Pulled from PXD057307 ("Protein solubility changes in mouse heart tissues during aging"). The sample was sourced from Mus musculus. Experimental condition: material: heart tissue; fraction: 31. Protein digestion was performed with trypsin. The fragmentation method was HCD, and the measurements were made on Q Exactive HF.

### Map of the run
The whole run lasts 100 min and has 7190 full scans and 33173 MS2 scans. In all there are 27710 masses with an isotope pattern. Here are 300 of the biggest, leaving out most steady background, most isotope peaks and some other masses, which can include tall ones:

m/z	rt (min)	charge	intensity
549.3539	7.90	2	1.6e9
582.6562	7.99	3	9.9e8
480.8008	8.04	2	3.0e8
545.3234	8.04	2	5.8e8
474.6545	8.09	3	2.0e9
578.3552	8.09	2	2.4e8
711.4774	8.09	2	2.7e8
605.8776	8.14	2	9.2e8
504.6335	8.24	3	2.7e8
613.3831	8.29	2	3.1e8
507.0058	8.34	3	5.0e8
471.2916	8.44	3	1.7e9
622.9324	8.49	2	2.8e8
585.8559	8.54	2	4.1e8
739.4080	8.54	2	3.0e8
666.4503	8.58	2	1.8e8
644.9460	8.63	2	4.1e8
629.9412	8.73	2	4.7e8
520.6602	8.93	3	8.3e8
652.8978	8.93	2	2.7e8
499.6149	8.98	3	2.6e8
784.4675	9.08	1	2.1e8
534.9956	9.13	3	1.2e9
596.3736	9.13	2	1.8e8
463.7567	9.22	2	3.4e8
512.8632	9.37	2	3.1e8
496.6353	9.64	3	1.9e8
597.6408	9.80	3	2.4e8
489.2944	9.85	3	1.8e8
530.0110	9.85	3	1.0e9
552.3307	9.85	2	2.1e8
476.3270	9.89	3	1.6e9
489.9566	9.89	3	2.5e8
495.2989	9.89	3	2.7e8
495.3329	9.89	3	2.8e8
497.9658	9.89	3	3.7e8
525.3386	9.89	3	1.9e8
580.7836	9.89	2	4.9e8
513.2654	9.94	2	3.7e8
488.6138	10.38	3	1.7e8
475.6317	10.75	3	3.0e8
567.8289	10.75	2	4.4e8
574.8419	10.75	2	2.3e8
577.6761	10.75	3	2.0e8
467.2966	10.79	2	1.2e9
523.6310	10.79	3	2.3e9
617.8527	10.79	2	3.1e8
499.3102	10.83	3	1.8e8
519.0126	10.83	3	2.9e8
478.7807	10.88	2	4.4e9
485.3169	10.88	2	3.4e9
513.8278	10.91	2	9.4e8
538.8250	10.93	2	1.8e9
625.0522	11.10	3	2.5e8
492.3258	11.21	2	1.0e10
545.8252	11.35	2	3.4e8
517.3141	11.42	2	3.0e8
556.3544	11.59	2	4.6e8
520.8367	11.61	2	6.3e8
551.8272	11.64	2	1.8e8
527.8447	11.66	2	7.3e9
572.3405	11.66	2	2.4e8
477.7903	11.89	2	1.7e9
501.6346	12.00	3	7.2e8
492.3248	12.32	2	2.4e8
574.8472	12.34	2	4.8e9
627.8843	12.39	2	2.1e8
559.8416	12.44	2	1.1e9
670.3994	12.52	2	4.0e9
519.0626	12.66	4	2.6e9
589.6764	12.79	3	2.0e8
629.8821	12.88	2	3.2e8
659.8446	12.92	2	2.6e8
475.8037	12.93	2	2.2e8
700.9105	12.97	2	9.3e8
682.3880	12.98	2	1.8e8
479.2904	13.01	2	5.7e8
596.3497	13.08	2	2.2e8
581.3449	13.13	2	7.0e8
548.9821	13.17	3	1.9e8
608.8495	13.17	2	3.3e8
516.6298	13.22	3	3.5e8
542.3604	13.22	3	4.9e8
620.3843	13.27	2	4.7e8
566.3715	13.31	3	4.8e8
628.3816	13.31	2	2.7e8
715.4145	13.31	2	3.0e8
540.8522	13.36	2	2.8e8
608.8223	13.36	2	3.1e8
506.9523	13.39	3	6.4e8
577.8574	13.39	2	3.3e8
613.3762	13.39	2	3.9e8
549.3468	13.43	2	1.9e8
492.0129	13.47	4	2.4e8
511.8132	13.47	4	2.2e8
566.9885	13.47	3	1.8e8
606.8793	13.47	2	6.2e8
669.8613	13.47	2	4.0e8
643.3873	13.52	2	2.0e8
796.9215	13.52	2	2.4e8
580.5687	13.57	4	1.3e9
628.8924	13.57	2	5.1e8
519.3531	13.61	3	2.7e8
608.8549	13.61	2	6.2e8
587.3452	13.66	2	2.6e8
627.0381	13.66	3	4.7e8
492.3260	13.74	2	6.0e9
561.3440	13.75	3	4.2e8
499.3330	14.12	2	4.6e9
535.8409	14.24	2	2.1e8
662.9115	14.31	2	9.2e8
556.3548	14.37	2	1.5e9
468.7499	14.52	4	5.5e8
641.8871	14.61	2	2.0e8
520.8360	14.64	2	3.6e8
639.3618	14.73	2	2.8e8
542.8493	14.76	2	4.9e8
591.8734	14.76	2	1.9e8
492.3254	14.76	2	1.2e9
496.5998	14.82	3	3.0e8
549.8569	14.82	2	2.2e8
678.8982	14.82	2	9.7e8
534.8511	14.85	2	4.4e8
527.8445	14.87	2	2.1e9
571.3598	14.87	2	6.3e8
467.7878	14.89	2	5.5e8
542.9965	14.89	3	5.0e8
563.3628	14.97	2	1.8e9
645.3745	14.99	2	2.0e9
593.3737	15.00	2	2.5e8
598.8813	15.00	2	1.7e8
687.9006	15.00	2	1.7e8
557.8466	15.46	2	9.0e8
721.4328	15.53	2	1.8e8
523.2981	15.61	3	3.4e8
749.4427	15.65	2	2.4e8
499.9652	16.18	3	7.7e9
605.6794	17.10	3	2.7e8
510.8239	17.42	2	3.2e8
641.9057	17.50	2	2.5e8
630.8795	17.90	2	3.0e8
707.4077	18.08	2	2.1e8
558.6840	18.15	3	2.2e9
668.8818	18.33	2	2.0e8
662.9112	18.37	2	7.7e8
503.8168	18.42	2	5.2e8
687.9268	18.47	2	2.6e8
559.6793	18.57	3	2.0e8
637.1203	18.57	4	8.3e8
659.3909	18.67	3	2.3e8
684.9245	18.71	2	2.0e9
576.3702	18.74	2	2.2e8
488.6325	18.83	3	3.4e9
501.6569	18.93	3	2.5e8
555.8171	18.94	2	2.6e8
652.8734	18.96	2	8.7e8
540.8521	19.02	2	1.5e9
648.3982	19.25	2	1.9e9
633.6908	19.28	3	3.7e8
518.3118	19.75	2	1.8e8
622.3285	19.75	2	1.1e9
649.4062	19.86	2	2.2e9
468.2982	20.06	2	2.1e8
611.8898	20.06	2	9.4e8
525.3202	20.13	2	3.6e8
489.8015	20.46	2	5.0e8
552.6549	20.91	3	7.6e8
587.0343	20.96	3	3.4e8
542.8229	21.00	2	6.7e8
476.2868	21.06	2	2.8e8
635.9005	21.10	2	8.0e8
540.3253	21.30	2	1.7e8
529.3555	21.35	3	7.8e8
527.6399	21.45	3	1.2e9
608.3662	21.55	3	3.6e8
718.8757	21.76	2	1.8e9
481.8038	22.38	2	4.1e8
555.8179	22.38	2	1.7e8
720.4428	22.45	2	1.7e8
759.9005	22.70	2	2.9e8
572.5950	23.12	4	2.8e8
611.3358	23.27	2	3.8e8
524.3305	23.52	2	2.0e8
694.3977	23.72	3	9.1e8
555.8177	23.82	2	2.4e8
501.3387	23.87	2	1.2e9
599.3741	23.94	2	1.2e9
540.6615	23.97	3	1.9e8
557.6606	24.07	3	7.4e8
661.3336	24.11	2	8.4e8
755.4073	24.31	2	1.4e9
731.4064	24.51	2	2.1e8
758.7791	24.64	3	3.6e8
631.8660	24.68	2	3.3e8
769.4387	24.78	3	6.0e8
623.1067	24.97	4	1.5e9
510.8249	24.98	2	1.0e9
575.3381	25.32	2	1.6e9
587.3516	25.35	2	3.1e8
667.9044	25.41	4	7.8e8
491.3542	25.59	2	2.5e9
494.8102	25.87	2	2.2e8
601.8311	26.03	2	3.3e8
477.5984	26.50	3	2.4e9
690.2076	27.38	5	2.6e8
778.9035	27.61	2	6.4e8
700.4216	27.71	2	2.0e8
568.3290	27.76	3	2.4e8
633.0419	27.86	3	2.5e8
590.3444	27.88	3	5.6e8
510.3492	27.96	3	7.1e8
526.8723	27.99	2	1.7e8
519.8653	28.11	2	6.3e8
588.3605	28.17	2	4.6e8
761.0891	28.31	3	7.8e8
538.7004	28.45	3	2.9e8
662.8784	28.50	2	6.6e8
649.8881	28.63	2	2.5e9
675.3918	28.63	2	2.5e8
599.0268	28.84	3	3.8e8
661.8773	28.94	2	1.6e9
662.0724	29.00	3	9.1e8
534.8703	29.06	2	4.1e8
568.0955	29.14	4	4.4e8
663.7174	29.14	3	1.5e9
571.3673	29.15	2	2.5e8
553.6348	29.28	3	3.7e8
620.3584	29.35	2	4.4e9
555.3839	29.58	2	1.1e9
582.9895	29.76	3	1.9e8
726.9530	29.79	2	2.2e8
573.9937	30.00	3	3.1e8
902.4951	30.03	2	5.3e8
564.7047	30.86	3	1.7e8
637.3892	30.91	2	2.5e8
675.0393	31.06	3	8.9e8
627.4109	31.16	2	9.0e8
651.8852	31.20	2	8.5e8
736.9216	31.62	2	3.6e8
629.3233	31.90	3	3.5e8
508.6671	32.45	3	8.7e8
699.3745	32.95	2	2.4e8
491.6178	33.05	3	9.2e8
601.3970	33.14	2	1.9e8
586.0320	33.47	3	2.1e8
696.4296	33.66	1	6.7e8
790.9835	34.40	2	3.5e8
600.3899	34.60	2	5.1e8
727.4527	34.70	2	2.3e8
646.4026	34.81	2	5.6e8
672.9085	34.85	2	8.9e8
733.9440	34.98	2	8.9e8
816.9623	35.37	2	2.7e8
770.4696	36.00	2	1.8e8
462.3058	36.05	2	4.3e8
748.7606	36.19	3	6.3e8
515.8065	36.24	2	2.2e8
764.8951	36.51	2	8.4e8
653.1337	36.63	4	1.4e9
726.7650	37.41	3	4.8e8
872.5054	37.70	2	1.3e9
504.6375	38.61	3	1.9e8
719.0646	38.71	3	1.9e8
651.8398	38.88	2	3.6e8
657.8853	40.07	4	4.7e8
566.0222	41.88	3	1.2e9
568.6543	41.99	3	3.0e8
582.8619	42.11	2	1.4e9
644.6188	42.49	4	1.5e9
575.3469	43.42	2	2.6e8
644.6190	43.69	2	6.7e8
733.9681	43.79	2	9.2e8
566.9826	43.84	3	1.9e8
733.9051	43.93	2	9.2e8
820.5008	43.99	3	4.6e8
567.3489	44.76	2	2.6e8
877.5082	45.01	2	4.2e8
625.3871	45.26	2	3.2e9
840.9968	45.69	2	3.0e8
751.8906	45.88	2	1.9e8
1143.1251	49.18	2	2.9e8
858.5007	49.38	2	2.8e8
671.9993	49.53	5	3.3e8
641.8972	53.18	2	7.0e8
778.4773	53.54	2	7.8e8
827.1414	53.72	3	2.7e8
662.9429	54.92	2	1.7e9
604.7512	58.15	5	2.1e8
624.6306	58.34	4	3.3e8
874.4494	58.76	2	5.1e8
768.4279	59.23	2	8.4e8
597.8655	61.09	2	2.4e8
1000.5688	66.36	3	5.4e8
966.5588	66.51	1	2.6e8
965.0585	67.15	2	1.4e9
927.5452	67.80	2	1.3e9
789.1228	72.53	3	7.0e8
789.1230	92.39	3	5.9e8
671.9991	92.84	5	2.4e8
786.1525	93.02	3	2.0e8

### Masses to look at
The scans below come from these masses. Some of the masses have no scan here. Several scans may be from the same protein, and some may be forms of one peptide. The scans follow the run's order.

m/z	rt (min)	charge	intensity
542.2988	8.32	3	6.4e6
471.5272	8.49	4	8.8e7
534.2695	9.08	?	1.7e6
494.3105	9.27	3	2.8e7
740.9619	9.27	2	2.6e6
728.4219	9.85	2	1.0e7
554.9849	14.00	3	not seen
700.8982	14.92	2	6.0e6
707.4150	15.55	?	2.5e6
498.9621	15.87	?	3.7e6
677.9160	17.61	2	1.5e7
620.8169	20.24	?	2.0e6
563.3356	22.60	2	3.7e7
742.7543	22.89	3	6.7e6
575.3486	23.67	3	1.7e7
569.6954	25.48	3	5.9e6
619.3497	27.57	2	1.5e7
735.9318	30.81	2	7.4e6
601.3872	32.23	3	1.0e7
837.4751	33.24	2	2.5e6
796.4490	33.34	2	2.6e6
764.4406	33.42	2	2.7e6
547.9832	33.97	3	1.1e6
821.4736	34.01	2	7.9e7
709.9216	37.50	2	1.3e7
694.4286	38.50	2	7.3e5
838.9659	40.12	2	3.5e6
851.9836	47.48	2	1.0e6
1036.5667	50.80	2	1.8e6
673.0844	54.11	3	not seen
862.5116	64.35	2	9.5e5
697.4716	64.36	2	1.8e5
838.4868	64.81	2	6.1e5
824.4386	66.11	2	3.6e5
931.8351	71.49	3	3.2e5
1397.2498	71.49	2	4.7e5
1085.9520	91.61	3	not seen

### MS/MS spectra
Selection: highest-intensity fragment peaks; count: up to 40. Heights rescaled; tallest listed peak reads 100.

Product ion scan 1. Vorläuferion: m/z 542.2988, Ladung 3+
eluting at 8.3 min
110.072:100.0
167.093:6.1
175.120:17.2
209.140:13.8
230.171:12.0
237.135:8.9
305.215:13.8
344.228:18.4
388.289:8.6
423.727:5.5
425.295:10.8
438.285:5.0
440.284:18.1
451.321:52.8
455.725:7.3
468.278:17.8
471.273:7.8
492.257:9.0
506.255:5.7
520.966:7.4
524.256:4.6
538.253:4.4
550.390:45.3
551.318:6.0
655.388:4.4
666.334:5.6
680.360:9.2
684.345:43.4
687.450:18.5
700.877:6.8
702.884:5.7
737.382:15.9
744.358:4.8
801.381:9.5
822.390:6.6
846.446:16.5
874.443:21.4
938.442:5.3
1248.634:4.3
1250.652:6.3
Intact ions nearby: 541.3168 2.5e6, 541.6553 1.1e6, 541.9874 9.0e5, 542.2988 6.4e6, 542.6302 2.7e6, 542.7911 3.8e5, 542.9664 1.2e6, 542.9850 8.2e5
Match: (+304.21)-YM(+15.99)EGHHVK(+304.21)
Posterior probability: 99%
Next best: none
From: Mitochondrial import inner membrane translocase subunit TIM50 (Timm50, Q9D880)
Fragment annotation: 451.321 (y1), 550.390 (y2), 687.450 (y3), 344.228 (y3^2), 468.278 (b1), 744.358 (b3), 801.381 (b4), 938.442 (b5), 538.253 (b6^2), 551.318 (b2-CH4SO), 680.360 (b3-CH4SO), 737.382 (b4-CH4SO), 874.443 (b5-CH4SO), 440.284 (a1), 520.966 (precursor-CH4SO^3), 209.140 (internal HV-CO), 237.135 (internal HV), 110.072 (immonium H), 305.215 (tag ion)

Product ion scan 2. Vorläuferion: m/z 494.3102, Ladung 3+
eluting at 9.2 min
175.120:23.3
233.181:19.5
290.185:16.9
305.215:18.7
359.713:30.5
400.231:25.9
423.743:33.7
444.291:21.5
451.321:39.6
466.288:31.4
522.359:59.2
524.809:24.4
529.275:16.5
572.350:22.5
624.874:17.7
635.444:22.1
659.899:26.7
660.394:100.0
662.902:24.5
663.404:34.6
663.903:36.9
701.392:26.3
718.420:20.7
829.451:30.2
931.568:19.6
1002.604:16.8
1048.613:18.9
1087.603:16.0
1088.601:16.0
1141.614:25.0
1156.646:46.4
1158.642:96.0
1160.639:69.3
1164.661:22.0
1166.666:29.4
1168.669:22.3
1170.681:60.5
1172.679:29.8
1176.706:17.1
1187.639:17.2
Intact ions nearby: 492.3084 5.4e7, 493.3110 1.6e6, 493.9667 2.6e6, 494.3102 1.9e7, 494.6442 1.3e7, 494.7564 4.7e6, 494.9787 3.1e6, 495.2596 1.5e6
Match: (+304.21)-RQEQIAK(+304.21)
Posterior probability: 99%
Next best: none
From: Small ribosomal subunit protein eS6 (Rps6, P62754)
Fragment annotation: 451.321 (y1), 522.359 (y2), 635.444 (y3), 718.420 (b3), 359.713 (b3^2), 423.743 (b4^2), 572.350 (b2-NH3), 701.392 (b3-NH3), 829.451 (b4-NH3), 305.215 (tag ion)

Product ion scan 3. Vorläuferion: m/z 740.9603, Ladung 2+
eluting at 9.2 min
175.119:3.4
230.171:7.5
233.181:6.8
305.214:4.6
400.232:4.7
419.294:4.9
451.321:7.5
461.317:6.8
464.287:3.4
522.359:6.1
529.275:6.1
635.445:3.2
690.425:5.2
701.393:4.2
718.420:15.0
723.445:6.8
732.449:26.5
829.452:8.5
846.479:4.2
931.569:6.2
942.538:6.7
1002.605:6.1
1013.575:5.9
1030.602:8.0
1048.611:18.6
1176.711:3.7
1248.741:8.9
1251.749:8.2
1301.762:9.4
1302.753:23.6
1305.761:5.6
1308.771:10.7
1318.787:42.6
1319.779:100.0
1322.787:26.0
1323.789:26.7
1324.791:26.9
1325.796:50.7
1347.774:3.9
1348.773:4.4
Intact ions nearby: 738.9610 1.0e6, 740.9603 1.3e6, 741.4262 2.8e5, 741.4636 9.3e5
The same neutral mass as scan 2, in a different charge state and at about the same time. Shared peaks include scan 2's b3, y1, y2 and y3.
Match: (+304.21)-RQEQIAK(+304.21)
Posterior probability: 99%
Next best: none
From: Small ribosomal subunit protein eS6 (Rps6, P62754)
Fragment annotation: 451.321 (y1), 522.359 (y2), 635.445 (y3), 461.317 (b1), 718.420 (b3), 846.479 (b4), 1030.602 (b6), 701.393 (b3-NH3), 829.452 (b4-NH3), 942.538 (b5-NH3), 1013.575 (b6-NH3), 690.425 (a3), 1002.605 (a6), 732.449 (precursor-NH3^2), 305.214 (tag ion)

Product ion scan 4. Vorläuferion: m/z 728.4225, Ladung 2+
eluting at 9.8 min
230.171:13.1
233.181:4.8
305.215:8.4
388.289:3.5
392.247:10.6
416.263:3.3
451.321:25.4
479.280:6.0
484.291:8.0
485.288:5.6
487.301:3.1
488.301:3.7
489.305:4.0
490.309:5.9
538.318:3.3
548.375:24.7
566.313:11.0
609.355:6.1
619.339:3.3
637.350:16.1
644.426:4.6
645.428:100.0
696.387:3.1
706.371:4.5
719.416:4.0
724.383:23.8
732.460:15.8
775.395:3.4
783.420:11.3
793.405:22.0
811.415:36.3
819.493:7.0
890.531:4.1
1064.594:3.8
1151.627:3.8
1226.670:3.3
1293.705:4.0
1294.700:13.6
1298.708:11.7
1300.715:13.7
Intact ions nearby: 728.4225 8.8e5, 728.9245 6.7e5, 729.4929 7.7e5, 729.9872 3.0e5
Match: (+304.21)-SSSASSPPK(+304.21)
Posterior probability: 99%
Next best: none
From: Methyl-CpG-binding protein 2 (Mecp2, Q9Z2D6)
Fragment annotation: 451.321 (y1), 548.375 (y2), 645.428 (y3), 732.460 (y4), 819.493 (y5), 890.531 (y6), 1064.594 (y8), 392.247 (b1), 479.280 (b2), 566.313 (b3), 637.350 (b4), 724.383 (b5), 811.415 (b6), 619.339 (b4-H2O), 706.371 (b5-H2O), 793.405 (b6-H2O), 538.318 (a3), 609.355 (a4), 696.387 (a5), 783.420 (a6), 719.416 (precursor-H2O^2), 305.215 (tag ion)

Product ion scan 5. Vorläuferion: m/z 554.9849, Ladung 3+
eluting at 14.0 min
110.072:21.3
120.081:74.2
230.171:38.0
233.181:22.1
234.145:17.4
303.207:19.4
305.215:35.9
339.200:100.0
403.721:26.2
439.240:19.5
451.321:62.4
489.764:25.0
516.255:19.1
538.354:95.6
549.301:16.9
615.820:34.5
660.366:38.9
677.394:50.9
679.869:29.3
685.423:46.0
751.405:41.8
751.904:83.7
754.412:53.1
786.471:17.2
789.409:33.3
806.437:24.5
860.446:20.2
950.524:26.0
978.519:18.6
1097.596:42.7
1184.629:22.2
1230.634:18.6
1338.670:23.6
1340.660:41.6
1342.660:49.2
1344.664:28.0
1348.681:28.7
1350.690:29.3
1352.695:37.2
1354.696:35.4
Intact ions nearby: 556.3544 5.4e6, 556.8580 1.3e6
Match: (+304.21)-RTDEATFSK(+304.21)
Posterior probability: 99%
Next best: none
From: Acylglycerol kinase, mitochondrial (Agk, Q9ESW4)
Fragment annotation: 451.321 (y1), 538.354 (y2), 685.423 (y3), 786.471 (y4), 677.394 (b3), 339.200 (b3^2), 806.437 (b4), 403.721 (b4^2), 439.240 (b5^2), 978.519 (b6), 489.764 (b6^2), 660.366 (b3-NH3), 789.409 (b4-NH3), 860.446 (b5-NH3), 950.524 (a6), 120.081 (immonium F), 305.215 (tag ion)

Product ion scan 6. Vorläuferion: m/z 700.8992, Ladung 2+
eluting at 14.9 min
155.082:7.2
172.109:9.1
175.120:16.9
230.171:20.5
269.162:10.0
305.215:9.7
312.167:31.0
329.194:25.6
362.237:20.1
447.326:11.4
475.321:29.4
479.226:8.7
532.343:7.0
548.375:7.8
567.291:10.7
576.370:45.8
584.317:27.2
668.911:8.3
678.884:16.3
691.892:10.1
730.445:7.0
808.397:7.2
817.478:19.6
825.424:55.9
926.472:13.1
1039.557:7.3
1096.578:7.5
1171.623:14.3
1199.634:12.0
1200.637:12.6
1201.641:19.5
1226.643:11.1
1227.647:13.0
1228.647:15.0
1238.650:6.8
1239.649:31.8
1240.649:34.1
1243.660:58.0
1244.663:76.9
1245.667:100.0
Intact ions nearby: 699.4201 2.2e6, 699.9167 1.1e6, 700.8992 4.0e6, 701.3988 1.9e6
Match: (+304.21)-GLTPGSPGTPGR
Posterior probability: 99%
Next best: none
From: Alpha-protein kinase 3 (Alpk3, Q924C5)
Fragment annotation: 175.120 (y1), 329.194 (y3), 584.317 (y6), 825.424 (y9), 926.472 (y10), 1039.557 (y11), 362.237 (b1), 475.321 (b2), 576.370 (b3), 730.445 (b5), 817.478 (b6), 312.167 (y3-NH3), 567.291 (y6-NH3), 808.397 (y9-NH3), 447.326 (a2), 548.375 (a3), 691.892 (precursor-H2O^2), 155.082 (internal PG), 305.215 (tag ion)

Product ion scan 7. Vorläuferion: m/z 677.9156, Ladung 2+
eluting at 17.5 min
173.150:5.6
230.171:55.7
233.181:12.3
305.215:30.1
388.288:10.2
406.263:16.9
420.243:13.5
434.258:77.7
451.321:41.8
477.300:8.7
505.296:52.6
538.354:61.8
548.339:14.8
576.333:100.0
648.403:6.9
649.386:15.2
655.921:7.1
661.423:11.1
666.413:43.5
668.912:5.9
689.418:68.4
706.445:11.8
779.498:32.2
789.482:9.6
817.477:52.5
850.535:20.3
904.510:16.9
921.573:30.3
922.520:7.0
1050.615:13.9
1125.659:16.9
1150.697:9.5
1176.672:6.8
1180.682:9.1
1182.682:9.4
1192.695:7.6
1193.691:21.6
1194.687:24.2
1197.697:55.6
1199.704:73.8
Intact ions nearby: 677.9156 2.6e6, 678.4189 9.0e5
Match: (+304.21)-EAALQSK(+304.21)
Posterior probability: 99%
Next best: none
From: FYVE and coiled-coil domain-containing protein 1 (Fyco1, Q8VDC1)
Fragment annotation: 451.321 (y1), 538.354 (y2), 666.413 (y3), 779.498 (y4), 850.535 (y5), 921.573 (y6), 434.258 (b1), 505.296 (b2), 576.333 (b3), 689.418 (b4), 817.477 (b5), 904.510 (b6), 648.403 (y3-H2O), 649.386 (y3-NH3), 406.263 (a1), 477.300 (a2), 548.339 (a3), 661.423 (a4), 789.482 (a5), 668.912 (precursor-H2O^2), 305.215 (tag ion)

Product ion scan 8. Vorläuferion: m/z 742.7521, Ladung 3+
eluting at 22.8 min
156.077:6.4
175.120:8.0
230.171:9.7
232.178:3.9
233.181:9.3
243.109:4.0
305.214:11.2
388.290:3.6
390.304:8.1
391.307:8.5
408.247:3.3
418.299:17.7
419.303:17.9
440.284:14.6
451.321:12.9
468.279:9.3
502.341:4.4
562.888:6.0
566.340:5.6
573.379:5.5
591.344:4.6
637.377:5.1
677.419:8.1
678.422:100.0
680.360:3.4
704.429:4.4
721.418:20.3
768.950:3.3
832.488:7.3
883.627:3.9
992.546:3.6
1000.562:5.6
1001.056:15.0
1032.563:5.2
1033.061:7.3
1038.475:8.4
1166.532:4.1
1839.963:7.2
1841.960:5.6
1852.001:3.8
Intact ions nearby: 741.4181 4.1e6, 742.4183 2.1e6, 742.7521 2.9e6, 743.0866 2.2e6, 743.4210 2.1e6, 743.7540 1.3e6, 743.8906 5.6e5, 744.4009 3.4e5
Match: (+304.21)-YM(+15.99)EENDQLK(+304.21)K(+304.21)
Posterior probability: 90%
Next best: none
From: B-cell receptor-associated protein 31 (Bcap31, Q61335)
Fragment annotation: 451.321 (y1), 883.627 (y2), 562.888 (y4^2), 677.419 (y6^2), 468.279 (b1), 680.360 (b3-CH4SO), 1038.475 (b6-CH4SO), 1166.532 (b7-CH4SO), 440.284 (a1), 721.418 (precursor-CH4SO^3), 305.214 (tag ion)

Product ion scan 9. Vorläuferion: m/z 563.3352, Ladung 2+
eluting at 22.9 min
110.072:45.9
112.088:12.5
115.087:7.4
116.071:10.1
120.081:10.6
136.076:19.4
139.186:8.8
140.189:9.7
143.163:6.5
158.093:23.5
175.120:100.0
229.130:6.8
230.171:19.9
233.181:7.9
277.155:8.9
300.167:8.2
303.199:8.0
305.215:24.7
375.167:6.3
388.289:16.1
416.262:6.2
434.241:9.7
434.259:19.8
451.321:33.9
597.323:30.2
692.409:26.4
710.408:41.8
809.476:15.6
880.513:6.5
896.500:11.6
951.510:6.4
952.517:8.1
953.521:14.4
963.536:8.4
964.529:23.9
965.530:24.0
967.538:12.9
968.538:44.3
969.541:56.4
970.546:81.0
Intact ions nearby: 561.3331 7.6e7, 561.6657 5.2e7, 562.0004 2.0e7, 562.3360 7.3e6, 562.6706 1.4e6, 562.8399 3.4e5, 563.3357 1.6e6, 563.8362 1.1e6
Match: (+304.21)-EYLVAAR
Posterior probability: 99%
Next best: none
From: Dihydroxyacetone phosphate acyltransferase (Gnpat, P98192)
Fragment annotation: 175.120 (y1), 416.262 (y4), 692.409 (y6), 434.259 (b1), 597.323 (b2), 710.408 (b3), 809.476 (b4), 880.513 (b5), 158.093 (y1-NH3), 229.130 (y2-NH3), 300.167 (y3-NH3), 112.088 (immonium R-NH3), 136.076 (immonium Y), 305.215 (tag ion)

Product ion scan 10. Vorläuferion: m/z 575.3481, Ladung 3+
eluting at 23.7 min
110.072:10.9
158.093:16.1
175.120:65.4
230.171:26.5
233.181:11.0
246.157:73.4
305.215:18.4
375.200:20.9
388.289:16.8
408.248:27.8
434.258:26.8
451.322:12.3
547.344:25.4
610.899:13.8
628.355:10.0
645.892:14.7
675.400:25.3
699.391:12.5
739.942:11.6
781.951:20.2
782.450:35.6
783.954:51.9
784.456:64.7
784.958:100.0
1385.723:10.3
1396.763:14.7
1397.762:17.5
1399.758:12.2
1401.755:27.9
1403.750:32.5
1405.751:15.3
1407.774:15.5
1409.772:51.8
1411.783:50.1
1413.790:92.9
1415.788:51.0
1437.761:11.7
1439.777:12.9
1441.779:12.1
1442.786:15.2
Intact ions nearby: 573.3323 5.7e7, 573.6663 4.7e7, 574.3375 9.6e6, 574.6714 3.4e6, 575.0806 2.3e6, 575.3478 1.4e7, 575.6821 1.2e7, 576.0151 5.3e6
Match: (+304.21)-ELQLK(+304.21)EEAR
Posterior probability: 99%
Next best: none
From: FYVE and coiled-coil domain-containing protein 1 (Fyco1, Q8VDC1)
Fragment annotation: 175.120 (y1), 246.157 (y2), 375.200 (y3), 645.892 (y8^2), 434.258 (b1), 547.344 (b2), 675.400 (b3), 610.899 (b5^2), 739.942 (b7^2), 158.093 (y1-NH3), 305.215 (tag ion)

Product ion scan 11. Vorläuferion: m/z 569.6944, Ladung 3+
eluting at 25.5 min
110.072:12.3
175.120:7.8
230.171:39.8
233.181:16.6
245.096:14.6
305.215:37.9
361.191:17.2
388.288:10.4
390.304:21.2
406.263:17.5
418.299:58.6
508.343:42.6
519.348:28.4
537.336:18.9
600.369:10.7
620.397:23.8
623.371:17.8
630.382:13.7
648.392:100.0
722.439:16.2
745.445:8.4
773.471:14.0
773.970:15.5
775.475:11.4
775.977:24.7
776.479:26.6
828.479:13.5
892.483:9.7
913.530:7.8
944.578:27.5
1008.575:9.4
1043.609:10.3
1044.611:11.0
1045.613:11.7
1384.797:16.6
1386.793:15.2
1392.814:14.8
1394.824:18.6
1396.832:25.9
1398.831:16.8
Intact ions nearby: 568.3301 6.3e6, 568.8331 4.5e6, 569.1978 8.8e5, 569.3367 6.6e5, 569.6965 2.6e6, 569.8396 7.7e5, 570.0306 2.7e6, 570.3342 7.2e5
Match: (+304.21)-TFK(+304.21)VDGK(+304.21)
Posterior probability: 90%
Next best: none
From: LIM and calponin homology domains-containing protein 1 (Limch1, Q3UH68)
Fragment annotation: 508.343 (y2), 623.371 (y3), 722.439 (y4), 406.263 (b1), 600.369 (b5^2), 305.215 (tag ion)

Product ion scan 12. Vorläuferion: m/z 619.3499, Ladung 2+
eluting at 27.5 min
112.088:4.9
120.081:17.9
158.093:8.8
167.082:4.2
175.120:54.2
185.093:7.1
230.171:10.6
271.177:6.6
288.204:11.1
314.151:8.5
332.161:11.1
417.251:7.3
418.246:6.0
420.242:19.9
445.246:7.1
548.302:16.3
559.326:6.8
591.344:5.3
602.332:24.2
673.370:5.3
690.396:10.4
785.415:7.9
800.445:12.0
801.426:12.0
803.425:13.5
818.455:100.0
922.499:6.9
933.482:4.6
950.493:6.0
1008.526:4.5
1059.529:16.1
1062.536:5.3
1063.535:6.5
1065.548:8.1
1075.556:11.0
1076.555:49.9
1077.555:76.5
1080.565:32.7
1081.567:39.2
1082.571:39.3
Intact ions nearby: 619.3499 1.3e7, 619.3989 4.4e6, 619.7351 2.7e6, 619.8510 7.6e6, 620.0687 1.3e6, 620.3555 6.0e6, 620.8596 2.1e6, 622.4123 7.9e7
Match: (+304.21)-DQAPSFLR
Posterior probability: 98%
Next best: none
From: Obscurin, cytoskeletal calmodulin and titin-interacting RhoGEF (Obscn, F6TJX7)
Fragment annotation: 175.120 (y1), 288.204 (y2), 690.396 (y6), 818.455 (y7), 420.242 (b1), 548.302 (b2), 803.425 (b5), 950.493 (b6), 158.093 (y1-NH3), 271.177 (y2-NH3), 418.246 (y3-NH3), 602.332 (y5-NH3), 673.370 (y6-NH3), 800.445 (y7-H2O), 801.426 (y7-NH3), 785.415 (b5-H2O), 591.344 (a3), 922.499 (a6), 167.082 (internal PS-H2O), 185.093 (internal PS), 314.151 (internal PSF-H2O), 332.161 (internal PSF), 445.246 (internal PSFL), 112.088 (immonium R-NH3), 120.081 (immonium F)

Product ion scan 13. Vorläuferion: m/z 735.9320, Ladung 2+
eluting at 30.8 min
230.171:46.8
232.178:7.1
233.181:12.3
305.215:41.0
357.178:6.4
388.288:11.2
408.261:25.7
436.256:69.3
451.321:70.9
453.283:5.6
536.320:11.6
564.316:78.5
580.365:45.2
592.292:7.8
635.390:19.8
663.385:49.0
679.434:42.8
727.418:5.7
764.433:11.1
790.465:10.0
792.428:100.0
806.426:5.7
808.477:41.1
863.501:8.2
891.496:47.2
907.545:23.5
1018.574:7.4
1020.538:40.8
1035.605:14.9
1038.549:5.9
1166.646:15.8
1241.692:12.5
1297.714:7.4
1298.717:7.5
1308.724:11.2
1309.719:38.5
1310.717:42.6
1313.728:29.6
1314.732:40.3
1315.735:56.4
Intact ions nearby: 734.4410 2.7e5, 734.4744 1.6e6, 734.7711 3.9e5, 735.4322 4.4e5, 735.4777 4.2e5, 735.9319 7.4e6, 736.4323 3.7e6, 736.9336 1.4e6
Match: (+304.21)-MQVEVEK(+304.21)
Posterior probability: 99%
Next best: none
From: IQCJ-SCHIP1 readthrough transcript protein (Iqcj-Schip1, A0A088MLT8) (or a close relative)
Fragment annotation: 451.321 (y1), 580.365 (y2), 679.434 (y3), 808.477 (y4), 907.545 (y5), 1035.605 (y6), 436.256 (b1), 564.316 (b2), 663.385 (b3), 792.428 (b4), 891.496 (b5), 1020.538 (b6), 790.465 (y4-H2O), 1018.574 (y6-NH3), 408.261 (a1), 536.320 (a2), 635.390 (a3), 764.433 (a4), 863.501 (a5), 727.418 (precursor-NH3^2), 357.178 (internal QVE), 305.215 (tag ion)

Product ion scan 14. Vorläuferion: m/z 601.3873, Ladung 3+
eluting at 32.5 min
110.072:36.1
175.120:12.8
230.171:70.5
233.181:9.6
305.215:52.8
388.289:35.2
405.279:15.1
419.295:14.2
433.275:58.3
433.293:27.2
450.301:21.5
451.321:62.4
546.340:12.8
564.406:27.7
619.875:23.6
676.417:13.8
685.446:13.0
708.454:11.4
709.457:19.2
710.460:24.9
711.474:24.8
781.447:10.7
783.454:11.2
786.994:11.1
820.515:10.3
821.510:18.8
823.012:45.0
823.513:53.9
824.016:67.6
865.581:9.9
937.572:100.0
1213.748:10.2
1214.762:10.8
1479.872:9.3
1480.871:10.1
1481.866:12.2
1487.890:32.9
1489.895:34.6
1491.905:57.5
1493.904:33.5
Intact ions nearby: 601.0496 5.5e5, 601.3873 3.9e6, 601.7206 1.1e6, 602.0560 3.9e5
Match: (+304.21)-QK(+304.21)PEFLK(+304.21)
Posterior probability: 99%
Next best: none
From: Glutathione S-transferase Mu 1 (Gstm1, P10649) (or a close relative)
Fragment annotation: 451.321 (y1), 564.406 (y2), 711.474 (y3), 937.572 (y5), 685.446 (y6^2), 433.275 (b1), 865.581 (b2), 433.293 (b2^2), 546.340 (b4^2), 619.875 (b5^2), 676.417 (b6^2), 405.279 (a1), 305.215 (tag ion)

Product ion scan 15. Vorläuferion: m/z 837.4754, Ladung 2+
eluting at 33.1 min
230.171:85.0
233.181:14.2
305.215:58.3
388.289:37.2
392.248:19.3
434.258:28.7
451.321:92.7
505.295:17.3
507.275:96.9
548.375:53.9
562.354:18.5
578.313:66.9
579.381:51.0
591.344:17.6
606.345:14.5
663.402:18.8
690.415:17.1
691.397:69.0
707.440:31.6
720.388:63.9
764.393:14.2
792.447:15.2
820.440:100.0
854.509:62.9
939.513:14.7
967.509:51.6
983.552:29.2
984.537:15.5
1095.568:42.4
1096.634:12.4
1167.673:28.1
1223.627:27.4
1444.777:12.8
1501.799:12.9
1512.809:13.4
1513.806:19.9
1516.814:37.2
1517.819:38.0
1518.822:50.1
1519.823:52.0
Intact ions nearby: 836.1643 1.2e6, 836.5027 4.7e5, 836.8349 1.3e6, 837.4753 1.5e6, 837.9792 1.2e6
Match: (+304.21)-SDALEFQQK(+304.21)
Posterior probability: 99%
Next best: none
From: FYVE and coiled-coil domain-containing protein 1 (Fyco1, Q8VDC1)
Fragment annotation: 451.321 (y1), 579.381 (y2), 707.440 (y3), 854.509 (y4), 983.552 (y5), 1096.634 (y6), 1167.673 (y7), 392.248 (b1), 507.275 (b2), 578.313 (b3), 691.397 (b4), 820.440 (b5), 967.509 (b6), 1095.568 (b7), 1223.627 (b8), 562.354 (y2-NH3), 690.415 (y3-NH3), 663.402 (a4), 792.447 (a5), 939.513 (a6), 305.215 (tag ion)

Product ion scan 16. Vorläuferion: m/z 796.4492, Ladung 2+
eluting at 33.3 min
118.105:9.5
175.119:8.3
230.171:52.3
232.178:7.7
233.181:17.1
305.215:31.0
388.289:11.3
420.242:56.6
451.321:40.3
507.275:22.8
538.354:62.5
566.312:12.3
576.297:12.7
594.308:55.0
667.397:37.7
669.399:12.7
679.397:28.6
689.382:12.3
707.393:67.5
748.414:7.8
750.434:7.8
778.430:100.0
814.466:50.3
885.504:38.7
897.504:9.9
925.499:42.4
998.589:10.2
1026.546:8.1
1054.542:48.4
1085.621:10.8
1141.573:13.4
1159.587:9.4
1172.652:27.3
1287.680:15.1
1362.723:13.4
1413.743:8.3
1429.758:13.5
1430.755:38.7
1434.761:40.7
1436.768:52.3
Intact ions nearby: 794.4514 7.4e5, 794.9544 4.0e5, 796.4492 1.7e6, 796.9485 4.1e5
Match: (+304.21)-DSSLAFESK(+304.21)
Posterior probability: 99%
Next best: none
From: Serine/threonine-protein kinase MRCK beta (Cdc42bpb, Q7TT50)
Fragment annotation: 451.321 (y1), 538.354 (y2), 667.397 (y3), 814.466 (y4), 885.504 (y5), 998.589 (y6), 1085.621 (y7), 1172.652 (y8), 420.242 (b1), 507.275 (b2), 594.308 (b3), 707.393 (b4), 778.430 (b5), 925.499 (b6), 1054.542 (b7), 1141.573 (b8), 576.297 (b3-H2O), 689.382 (b4-H2O), 566.312 (a3), 679.397 (a4), 750.434 (a5), 897.504 (a6), 1026.546 (a7), 305.215 (tag ion)

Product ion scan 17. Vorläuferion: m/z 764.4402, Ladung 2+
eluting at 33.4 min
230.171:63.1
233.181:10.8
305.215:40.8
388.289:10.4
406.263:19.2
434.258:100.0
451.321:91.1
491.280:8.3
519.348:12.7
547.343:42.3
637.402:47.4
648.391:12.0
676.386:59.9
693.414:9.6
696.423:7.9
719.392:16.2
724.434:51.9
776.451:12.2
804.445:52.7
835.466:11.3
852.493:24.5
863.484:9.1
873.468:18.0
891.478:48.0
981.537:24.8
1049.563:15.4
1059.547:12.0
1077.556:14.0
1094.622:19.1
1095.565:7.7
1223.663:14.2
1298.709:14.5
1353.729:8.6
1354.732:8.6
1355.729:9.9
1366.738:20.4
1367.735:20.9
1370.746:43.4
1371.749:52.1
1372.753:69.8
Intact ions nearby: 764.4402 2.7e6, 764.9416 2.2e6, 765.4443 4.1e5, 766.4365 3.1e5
Match: (+304.21)-EIEQSWK(+304.21)
Posterior probability: 99%
Next best: none
From: Alpha-protein kinase 3 (Alpk3, Q924C5)
Fragment annotation: 451.321 (y1), 637.402 (y2), 724.434 (y3), 852.493 (y4), 981.537 (y5), 1094.622 (y6), 434.258 (b1), 547.343 (b2), 676.386 (b3), 804.445 (b4), 891.478 (b5), 1077.556 (b6), 835.466 (y4-NH3), 873.468 (b5-H2O), 1059.547 (b6-H2O), 406.263 (a1), 519.348 (a2), 648.391 (a3), 776.451 (a4), 863.484 (a5), 1049.563 (a6), 305.215 (tag ion)

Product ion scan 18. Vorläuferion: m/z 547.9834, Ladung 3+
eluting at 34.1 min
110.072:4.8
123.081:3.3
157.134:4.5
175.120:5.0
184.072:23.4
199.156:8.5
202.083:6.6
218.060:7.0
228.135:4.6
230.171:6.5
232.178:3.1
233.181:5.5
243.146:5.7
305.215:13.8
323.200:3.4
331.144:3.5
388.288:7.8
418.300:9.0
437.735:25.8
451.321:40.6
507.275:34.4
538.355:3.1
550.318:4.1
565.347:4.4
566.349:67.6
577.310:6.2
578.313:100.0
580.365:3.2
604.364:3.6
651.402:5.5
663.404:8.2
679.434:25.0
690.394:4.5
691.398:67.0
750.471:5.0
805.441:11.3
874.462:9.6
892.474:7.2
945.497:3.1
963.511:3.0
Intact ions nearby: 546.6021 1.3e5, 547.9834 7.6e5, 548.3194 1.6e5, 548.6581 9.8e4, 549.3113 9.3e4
Match: (+304.21)-SDALNSAIDK(+304.21)
Posterior probability: 99%
Next best: none
From: Catenin alpha-1 (Ctnna1, P26231)
Fragment annotation: 451.321 (y1), 566.349 (y2), 679.434 (y3), 750.471 (y4), 507.275 (b2), 578.313 (b3), 691.398 (b4), 805.441 (b5), 892.474 (b6), 963.511 (b7), 874.462 (b6-H2O), 945.497 (b7-H2O), 550.318 (a3), 663.404 (a4), 184.072 (internal NS-H2O), 202.083 (internal NS), 228.135 (internal LN), 305.215 (tag ion)

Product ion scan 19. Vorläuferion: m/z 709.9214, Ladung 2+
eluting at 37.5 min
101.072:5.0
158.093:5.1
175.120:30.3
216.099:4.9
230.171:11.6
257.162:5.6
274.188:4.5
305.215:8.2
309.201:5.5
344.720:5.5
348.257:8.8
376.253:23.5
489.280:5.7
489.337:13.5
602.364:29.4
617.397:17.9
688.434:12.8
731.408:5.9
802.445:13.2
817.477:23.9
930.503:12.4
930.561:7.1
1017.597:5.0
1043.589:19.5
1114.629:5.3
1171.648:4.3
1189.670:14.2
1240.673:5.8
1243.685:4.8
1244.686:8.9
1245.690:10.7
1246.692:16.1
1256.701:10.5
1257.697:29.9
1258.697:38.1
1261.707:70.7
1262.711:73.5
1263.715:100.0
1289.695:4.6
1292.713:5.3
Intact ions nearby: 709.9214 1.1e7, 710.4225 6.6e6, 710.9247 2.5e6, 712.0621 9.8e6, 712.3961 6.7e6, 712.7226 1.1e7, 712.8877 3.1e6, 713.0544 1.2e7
Match: (+304.21)-ALQAELSQVR
Posterior probability: 99%
Next best: none
From: FYVE and coiled-coil domain-containing protein 1 (Fyco1, Q8VDC1)
Fragment annotation: 175.120 (y1), 274.188 (y2), 489.280 (y4), 602.364 (y5), 731.408 (y6), 802.445 (y7), 930.503 (y8), 1043.589 (y9), 376.253 (b1), 489.337 (b2), 617.397 (b3), 688.434 (b4), 817.477 (b5), 930.561 (b6), 1017.597 (b7), 158.093 (y1-NH3), 257.162 (y2-NH3), 348.257 (a1), 101.072 (immonium Q), 305.215 (tag ion)

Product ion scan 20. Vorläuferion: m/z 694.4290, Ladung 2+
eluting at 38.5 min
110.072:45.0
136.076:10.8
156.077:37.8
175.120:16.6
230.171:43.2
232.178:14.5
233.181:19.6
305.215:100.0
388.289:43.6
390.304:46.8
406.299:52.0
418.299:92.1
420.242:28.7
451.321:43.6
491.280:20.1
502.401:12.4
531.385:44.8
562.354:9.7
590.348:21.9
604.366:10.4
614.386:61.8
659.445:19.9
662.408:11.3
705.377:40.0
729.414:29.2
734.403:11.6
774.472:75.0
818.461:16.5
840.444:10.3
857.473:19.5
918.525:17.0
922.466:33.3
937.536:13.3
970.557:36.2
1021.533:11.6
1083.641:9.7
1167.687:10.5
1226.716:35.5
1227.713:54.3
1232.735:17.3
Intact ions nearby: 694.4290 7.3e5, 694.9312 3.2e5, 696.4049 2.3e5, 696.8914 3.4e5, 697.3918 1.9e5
Match: no peptide assigned

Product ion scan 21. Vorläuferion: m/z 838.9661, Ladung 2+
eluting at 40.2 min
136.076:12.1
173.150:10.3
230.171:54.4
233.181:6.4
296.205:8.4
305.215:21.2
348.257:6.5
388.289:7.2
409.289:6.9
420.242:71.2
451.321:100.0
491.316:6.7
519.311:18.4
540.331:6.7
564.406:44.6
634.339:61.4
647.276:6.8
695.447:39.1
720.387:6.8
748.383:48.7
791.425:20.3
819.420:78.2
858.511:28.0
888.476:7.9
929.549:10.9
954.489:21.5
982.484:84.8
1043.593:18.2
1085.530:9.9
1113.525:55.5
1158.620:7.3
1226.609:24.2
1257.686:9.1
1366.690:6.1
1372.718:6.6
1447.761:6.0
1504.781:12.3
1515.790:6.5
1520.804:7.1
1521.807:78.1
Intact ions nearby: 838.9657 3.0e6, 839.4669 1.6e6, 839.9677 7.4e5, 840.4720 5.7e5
Match: (+304.21)-DVDNAYMIK(+304.21)
Posterior probability: 99%
Next best: none
From: Keratin, type II cytoskeletal 2 epidermal (KRT2, P35908, Homo sapiens) (or a close relative), a common contaminant
Fragment annotation: 451.321 (y1), 564.406 (y2), 695.447 (y3), 858.511 (y4), 929.549 (y5), 1043.593 (y6), 1158.620 (y7), 1257.686 (y8), 420.242 (b1), 519.311 (b2), 634.339 (b3), 748.383 (b4), 819.420 (b5), 982.484 (b6), 1113.525 (b7), 1226.609 (b8), 491.316 (a2), 720.387 (a4), 791.425 (a5), 954.489 (a6), 1085.530 (a7), 136.076 (immonium Y), 305.215 (tag ion)

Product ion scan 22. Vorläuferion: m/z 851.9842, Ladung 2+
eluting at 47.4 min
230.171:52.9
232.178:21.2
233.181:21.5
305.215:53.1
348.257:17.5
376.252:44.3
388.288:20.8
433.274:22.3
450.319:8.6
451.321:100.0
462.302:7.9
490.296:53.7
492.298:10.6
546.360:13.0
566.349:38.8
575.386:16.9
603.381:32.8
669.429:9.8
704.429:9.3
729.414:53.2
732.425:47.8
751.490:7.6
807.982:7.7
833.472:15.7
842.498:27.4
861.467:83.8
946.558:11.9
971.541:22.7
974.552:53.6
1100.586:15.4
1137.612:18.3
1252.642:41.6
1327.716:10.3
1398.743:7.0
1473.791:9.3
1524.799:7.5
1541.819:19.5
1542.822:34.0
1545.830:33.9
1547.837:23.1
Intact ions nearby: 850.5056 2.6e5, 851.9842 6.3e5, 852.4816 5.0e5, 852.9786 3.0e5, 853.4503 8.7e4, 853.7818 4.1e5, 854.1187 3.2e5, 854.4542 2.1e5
Match: (+304.21)-ANLEELYDK(+304.21)
Posterior probability: 99%
Next best: none
From: Required for meiotic nuclear division protein 1 homolog (Rmnd1, Q8CI78)
Fragment annotation: 451.321 (y1), 566.349 (y2), 729.414 (y3), 842.498 (y4), 971.541 (y5), 1100.586 (y6), 1327.716 (y8), 376.252 (b1), 490.296 (b2), 603.381 (b3), 732.425 (b4), 861.467 (b5), 974.552 (b6), 1137.612 (b7), 1252.642 (b8), 348.257 (a1), 462.302 (a2), 575.386 (a3), 704.429 (a4), 833.472 (a5), 946.558 (a6), 305.215 (tag ion)

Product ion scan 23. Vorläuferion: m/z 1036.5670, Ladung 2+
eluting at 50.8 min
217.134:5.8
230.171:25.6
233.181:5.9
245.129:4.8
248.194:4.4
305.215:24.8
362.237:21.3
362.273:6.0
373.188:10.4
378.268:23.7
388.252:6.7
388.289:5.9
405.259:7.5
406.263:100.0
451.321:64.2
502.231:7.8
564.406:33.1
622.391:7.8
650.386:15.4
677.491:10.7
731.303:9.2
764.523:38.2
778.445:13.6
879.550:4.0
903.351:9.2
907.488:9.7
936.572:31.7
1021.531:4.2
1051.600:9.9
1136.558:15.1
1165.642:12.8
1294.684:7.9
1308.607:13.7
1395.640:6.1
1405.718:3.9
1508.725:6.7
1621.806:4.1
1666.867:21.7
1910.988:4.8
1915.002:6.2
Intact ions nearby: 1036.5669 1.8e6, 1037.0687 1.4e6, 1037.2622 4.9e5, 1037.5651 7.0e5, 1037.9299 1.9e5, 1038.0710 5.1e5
Match: (+304.21)-TPFQENDGDSLLK(+304.21)
Posterior probability: 99%
Next best: none
From: LIM and calponin homology domains-containing protein 1 (Limch1, Q3UH68)
Fragment annotation: 451.321 (y1), 564.406 (y2), 677.491 (y3), 764.523 (y4), 879.550 (y5), 936.572 (y6), 1051.600 (y7), 1165.642 (y8), 1294.684 (y9), 1666.867 (y12), 406.263 (b1), 650.386 (b3), 778.445 (b4), 907.488 (b5), 1021.531 (b6), 1136.558 (b7), 1308.607 (b9), 1395.640 (b10), 1508.725 (b11), 1621.806 (b12), 1405.718 (y10-NH3), 378.268 (a1), 622.391 (a3), 217.134 (internal PF-CO), 245.129 (internal PF), 373.188 (internal PFQ), 502.231 (internal PFQE), 731.303 (internal PFQEND), 305.215 (tag ion)

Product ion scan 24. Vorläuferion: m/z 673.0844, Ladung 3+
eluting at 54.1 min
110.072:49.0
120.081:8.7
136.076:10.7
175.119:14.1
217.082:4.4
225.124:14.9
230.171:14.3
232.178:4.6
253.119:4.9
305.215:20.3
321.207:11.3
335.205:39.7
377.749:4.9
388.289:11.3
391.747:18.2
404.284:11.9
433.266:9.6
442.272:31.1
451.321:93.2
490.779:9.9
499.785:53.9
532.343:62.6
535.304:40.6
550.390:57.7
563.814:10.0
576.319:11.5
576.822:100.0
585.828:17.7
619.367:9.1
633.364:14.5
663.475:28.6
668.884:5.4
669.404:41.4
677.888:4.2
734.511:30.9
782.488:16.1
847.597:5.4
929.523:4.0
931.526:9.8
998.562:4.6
Match: (+304.21)-VQHITDATLAIVK(+304.21)
Posterior probability: 99%
Next best: none
From: Acylglycerol kinase, mitochondrial (Agk, Q9ESW4)
Fragment annotation: 451.321 (y1), 550.390 (y2), 663.475 (y3), 734.511 (y4), 847.597 (y5), 404.284 (b1), 532.343 (b2), 669.404 (b3), 335.205 (b3^2), 782.488 (b4), 391.747 (b4^2), 442.272 (b5^2), 998.562 (b6), 499.785 (b6^2), 535.304 (b7^2), 585.828 (b8^2), 677.888 (b10^2), 433.266 (b5-H2O^2), 490.779 (b6-H2O^2), 576.822 (b8-H2O^2), 633.364 (b9-H2O^2), 668.884 (b10-H2O^2), 217.082 (internal TD), 110.072 (immonium H), 305.215 (tag ion)

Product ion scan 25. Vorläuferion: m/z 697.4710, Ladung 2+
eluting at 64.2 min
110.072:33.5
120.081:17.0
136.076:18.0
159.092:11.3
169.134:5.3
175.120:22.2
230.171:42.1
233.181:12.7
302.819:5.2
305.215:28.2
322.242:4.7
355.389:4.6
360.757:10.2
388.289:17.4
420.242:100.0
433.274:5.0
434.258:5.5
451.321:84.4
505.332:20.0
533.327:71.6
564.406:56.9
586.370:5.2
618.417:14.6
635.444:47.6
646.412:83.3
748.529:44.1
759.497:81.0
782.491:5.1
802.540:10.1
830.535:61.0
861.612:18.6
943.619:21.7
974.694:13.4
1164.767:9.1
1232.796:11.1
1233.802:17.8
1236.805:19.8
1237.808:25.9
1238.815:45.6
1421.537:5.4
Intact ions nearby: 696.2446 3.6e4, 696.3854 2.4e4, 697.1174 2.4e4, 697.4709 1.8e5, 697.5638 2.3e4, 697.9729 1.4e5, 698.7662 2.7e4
Match: (+304.21)-DIILALK(+304.21)
Posterior probability: 99%
Next best: none
From: Enoyl-CoA delta isomerase 2 (Eci2, Q9WUR2)
Fragment annotation: 451.321 (y1), 564.406 (y2), 635.444 (y3), 748.529 (y4), 861.612 (y5), 974.694 (y6), 420.242 (b1), 533.327 (b2), 646.412 (b3), 759.497 (b4), 830.535 (b5), 943.619 (b6), 505.332 (a2), 618.417 (a3), 802.540 (a5), 305.215 (tag ion)

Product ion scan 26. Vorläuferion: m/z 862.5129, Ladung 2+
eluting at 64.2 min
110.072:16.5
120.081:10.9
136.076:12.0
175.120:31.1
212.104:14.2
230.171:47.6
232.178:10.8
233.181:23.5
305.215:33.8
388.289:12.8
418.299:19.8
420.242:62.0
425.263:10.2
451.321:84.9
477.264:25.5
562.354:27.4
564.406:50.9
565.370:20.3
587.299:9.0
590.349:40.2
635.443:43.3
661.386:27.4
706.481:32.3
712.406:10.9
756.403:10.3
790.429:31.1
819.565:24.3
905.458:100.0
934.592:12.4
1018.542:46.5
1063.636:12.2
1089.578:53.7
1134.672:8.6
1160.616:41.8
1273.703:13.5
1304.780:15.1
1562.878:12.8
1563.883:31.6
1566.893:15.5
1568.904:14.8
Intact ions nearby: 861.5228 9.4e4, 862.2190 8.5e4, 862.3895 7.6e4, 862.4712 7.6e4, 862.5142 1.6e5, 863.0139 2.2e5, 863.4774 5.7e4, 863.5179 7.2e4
Match: (+304.21)-DGLAEDLAALK(+304.21)
Posterior probability: 99%
Next best: none
From: Peripherin (Prph, P15331)
Fragment annotation: 451.321 (y1), 564.406 (y2), 635.443 (y3), 706.481 (y4), 819.565 (y5), 934.592 (y6), 1063.636 (y7), 1134.672 (y8), 1304.780 (y10), 420.242 (b1), 477.264 (b2), 590.349 (b3), 661.386 (b4), 790.429 (b5), 905.458 (b6), 1018.542 (b7), 1089.578 (b8), 1160.616 (b9), 1273.703 (b10), 562.354 (a3), 305.215 (tag ion)

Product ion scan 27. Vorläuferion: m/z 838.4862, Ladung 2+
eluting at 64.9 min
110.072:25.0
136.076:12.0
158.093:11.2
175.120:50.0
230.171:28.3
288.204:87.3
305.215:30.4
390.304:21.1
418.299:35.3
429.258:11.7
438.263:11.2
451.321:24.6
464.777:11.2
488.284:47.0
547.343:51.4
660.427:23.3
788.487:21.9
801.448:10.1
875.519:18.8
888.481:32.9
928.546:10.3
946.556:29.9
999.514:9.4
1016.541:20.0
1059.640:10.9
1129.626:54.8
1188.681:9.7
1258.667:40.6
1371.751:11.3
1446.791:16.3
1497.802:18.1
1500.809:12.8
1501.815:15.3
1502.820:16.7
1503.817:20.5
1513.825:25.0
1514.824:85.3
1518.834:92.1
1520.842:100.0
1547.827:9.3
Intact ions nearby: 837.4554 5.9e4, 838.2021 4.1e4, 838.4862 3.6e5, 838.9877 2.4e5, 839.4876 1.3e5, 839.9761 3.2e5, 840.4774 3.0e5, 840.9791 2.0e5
Match: (+304.21)-LELQSALEAEIR
Posterior probability: 99%
Next best: none
From: Serine/threonine-protein kinase MRCK beta (Cdc42bpb, Q7TT50) (or a close relative)
Fragment annotation: 175.120 (y1), 288.204 (y2), 488.284 (y4), 801.448 (y7), 888.481 (y8), 1016.541 (y9), 1129.626 (y10), 1258.667 (y11), 418.299 (b1), 547.343 (b2), 660.427 (b3), 788.487 (b4), 875.519 (b5), 946.556 (b6), 1059.640 (b7), 1188.681 (b8), 158.093 (y1-NH3), 999.514 (y9-NH3), 928.546 (b6-H2O), 390.304 (a1), 305.215 (tag ion)

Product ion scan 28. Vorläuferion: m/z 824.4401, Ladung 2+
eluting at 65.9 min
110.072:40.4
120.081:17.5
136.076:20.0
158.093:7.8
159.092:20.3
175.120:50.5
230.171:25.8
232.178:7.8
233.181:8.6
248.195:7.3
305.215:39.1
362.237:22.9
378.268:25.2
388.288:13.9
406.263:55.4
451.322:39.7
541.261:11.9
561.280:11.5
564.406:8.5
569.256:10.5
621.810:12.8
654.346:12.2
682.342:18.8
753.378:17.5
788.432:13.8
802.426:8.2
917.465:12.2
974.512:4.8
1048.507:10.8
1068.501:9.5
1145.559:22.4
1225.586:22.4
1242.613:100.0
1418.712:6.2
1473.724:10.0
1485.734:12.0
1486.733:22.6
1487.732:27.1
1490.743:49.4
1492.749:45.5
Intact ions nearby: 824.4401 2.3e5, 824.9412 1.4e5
Match: (+304.21)-TPPMGWLAWER
Posterior probability: 99%
Next best: none
From: Alpha-N-acetylgalactosaminidase (Naga, Q9QWR8)
Fragment annotation: 175.120 (y1), 561.280 (y4), 917.465 (y7), 1048.507 (y8), 1145.559 (y9), 1242.613 (y10), 621.810 (y10^2), 406.263 (b1), 788.432 (b5), 974.512 (b6), 158.093 (y1-NH3), 1225.586 (y10-NH3), 378.268 (a1), 569.256 (internal PPMGW), 682.342 (internal PPMGWL), 159.092 (immonium W), 305.215 (tag ion)

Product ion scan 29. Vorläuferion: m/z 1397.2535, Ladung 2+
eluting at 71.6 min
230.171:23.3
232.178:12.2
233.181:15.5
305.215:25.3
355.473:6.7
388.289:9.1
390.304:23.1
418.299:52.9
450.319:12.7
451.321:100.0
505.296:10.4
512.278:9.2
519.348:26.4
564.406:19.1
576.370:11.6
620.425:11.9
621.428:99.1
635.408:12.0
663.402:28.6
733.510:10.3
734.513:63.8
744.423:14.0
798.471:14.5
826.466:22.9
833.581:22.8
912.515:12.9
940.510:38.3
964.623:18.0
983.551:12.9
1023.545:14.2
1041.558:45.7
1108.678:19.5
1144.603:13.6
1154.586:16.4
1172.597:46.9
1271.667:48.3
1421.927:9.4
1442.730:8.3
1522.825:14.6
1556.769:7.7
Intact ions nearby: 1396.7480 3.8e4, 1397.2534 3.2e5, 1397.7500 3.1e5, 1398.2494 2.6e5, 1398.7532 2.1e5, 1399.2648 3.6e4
Match: (+304.21)-LTGSYNTMVGNNEGSMVLGLK(+304.21)
Posterior probability: 99%
Next best: none
From: Sorting and assembly machinery component 50 homolog (Samm50, Q8BGH2)
Fragment annotation: 451.321 (y1), 564.406 (y2), 621.428 (y3), 734.513 (y4), 833.581 (y5), 964.623 (y6), 1108.678 (y8), 1522.825 (y12), 418.299 (b1), 519.348 (b2), 576.370 (b3), 663.402 (b4), 826.466 (b5), 940.510 (b6), 1041.558 (b7), 1172.597 (b8), 1271.667 (b9), 1442.730 (b11), 1556.769 (b12), 1023.545 (b7-H2O), 1154.586 (b8-H2O), 390.304 (a1), 635.408 (a4), 798.471 (a5), 912.515 (a6), 1144.603 (a8), 305.215 (tag ion)

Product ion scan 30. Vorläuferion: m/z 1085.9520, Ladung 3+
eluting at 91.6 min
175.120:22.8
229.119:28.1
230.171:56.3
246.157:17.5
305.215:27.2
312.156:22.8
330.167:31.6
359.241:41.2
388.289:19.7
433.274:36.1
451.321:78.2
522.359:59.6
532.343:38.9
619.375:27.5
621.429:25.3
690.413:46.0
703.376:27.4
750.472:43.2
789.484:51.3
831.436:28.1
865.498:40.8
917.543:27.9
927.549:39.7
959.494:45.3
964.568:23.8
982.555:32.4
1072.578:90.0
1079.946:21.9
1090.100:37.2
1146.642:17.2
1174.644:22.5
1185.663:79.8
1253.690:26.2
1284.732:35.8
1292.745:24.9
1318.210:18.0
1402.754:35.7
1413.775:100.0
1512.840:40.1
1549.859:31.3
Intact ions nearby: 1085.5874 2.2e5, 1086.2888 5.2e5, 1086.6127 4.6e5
Match: (+304.21)-GAVSAVQQELDK(+304.21)ESGALVDEVAK(+304.21)
Posterior probability: 99%
Next best: none
From: Methionine aminopeptidase 2 (Metap2, O08663)
Fragment annotation: 451.321 (y1), 522.359 (y2), 621.429 (y3), 750.472 (y4), 865.498 (y5), 964.568 (y6), 1292.745 (y10), 927.549 (y12^2), 433.274 (b2), 532.343 (b3), 619.375 (b4), 690.413 (b5), 789.484 (b6), 917.543 (b7), 1174.644 (b9), 1402.754 (b11), 982.555 (b13^2), 1090.100 (b16^2), 1146.642 (b17^2), 1253.690 (b19^2), 1318.210 (b20^2), 1079.946 (precursor-H2O^3), 229.119 (internal LD), 305.215 (tag ion)

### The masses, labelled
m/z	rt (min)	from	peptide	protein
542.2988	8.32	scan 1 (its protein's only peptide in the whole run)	(+304.21)-YM(+15.99)EGHHVK(+304.21)	Timm50 (rests on one peptide)
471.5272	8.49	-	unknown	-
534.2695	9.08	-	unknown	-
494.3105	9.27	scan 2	(+304.21)-RQEQIAK(+304.21)	Rps6
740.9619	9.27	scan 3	(+304.21)-RQEQIAK(+304.21)	Rps6
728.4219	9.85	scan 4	(+304.21)-SSSASSPPK(+304.21)	Mecp2
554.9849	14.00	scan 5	(+304.21)-RTDEATFSK(+304.21)	Agk
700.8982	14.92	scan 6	(+304.21)-GLTPGSPGTPGR	Alpk3
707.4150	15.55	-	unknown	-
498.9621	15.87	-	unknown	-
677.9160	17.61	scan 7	(+304.21)-EAALQSK(+304.21)	Fyco1
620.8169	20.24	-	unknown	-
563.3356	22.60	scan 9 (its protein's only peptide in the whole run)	(+304.21)-EYLVAAR	Gnpat (rests on one peptide)
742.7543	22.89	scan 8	(+304.21)-YM(+15.99)EENDQLK(+304.21)K(+304.21)	Bcap31
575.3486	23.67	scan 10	(+304.21)-ELQLK(+304.21)EEAR	Fyco1
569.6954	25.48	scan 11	(+304.21)-TFK(+304.21)VDGK(+304.21)	Limch1
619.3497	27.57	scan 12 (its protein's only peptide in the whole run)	(+304.21)-DQAPSFLR	Obscn (rests on one peptide)
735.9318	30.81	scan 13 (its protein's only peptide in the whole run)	(+304.21)-MQVEVEK(+304.21)	Iqcj-Schip1 (or a close relative) (rests on one peptide)
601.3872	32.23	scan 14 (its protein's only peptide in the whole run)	(+304.21)-QK(+304.21)PEFLK(+304.21)	Gstm1 (or a close relative) (rests on one peptide)
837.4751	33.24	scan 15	(+304.21)-SDALEFQQK(+304.21)	Fyco1
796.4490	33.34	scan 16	(+304.21)-DSSLAFESK(+304.21)	Cdc42bpb
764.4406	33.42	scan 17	(+304.21)-EIEQSWK(+304.21)	Alpk3
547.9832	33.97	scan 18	(+304.21)-SDALNSAIDK(+304.21)	Ctnna1
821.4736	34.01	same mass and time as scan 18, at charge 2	(+304.21)-SDALNSAIDK(+304.21)	Ctnna1
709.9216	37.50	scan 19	(+304.21)-ALQAELSQVR	Fyco1
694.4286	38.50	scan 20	unknown	-
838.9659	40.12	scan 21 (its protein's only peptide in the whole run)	(+304.21)-DVDNAYMIK(+304.21)	KRT2 of Homo sapiens (or a close relative), a contaminant (rests on one peptide)
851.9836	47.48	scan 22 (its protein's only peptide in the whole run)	(+304.21)-ANLEELYDK(+304.21)	Rmnd1 (rests on one peptide)
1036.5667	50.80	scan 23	(+304.21)-TPFQENDGDSLLK(+304.21)	Limch1
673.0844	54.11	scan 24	(+304.21)-VQHITDATLAIVK(+304.21)	Agk
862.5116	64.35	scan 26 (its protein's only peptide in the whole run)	(+304.21)-DGLAEDLAALK(+304.21)	Prph (rests on one peptide)
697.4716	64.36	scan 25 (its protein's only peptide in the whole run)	(+304.21)-DIILALK(+304.21)	Eci2 (rests on one peptide)
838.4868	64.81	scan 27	(+304.21)-LELQSALEAEIR	Cdc42bpb (or a close relative)
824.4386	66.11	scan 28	(+304.21)-TPPMGWLAWER	Naga
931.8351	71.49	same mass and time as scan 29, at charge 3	(+304.21)-LTGSYNTMVGNNEGSMVLGLK(+304.21)	Samm50
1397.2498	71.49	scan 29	(+304.21)-LTGSYNTMVGNNEGSMVLGLK(+304.21)	Samm50
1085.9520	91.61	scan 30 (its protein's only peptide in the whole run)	(+304.21)-GAVSAVQQELDK(+304.21)ESGALVDEVAK(+304.21)	Metap2 (rests on one peptide)

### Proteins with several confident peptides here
- Scans 5 and 24: 2 peptides of Acylglycerol kinase, mitochondrial (Agk, Q9ESW4). These scans cover residues 138-146 and 172-184 of its 421 residues.
- Scans 6 and 17: 2 peptides of Alpha-protein kinase 3 (Alpk3, Q924C5). These scans cover residues 195-201 and 1176-1187 of its 1680 residues.
- Scans 7, 10, 15 and 19: 4 peptides of FYVE and coiled-coil domain-containing protein 1 (Fyco1, Q8VDC1). These scans cover residues 425-433, 663-669, 831-840 and 1114-1122 of its 1437 residues.
- Scans 11 and 23: 2 peptides of LIM and calponin homology domains-containing protein 1 (Limch1, Q3UH68). These scans cover residues 553-559 and 874-886 of its 1057 residues.
- Scans 16 and 27: 2 peptides of Serine/threonine-protein kinase MRCK beta (Cdc42bpb, Q7TT50). These scans cover residues 877-888 and 902-910 of its 1713 residues. 1 of the peptides could also come from a close relative.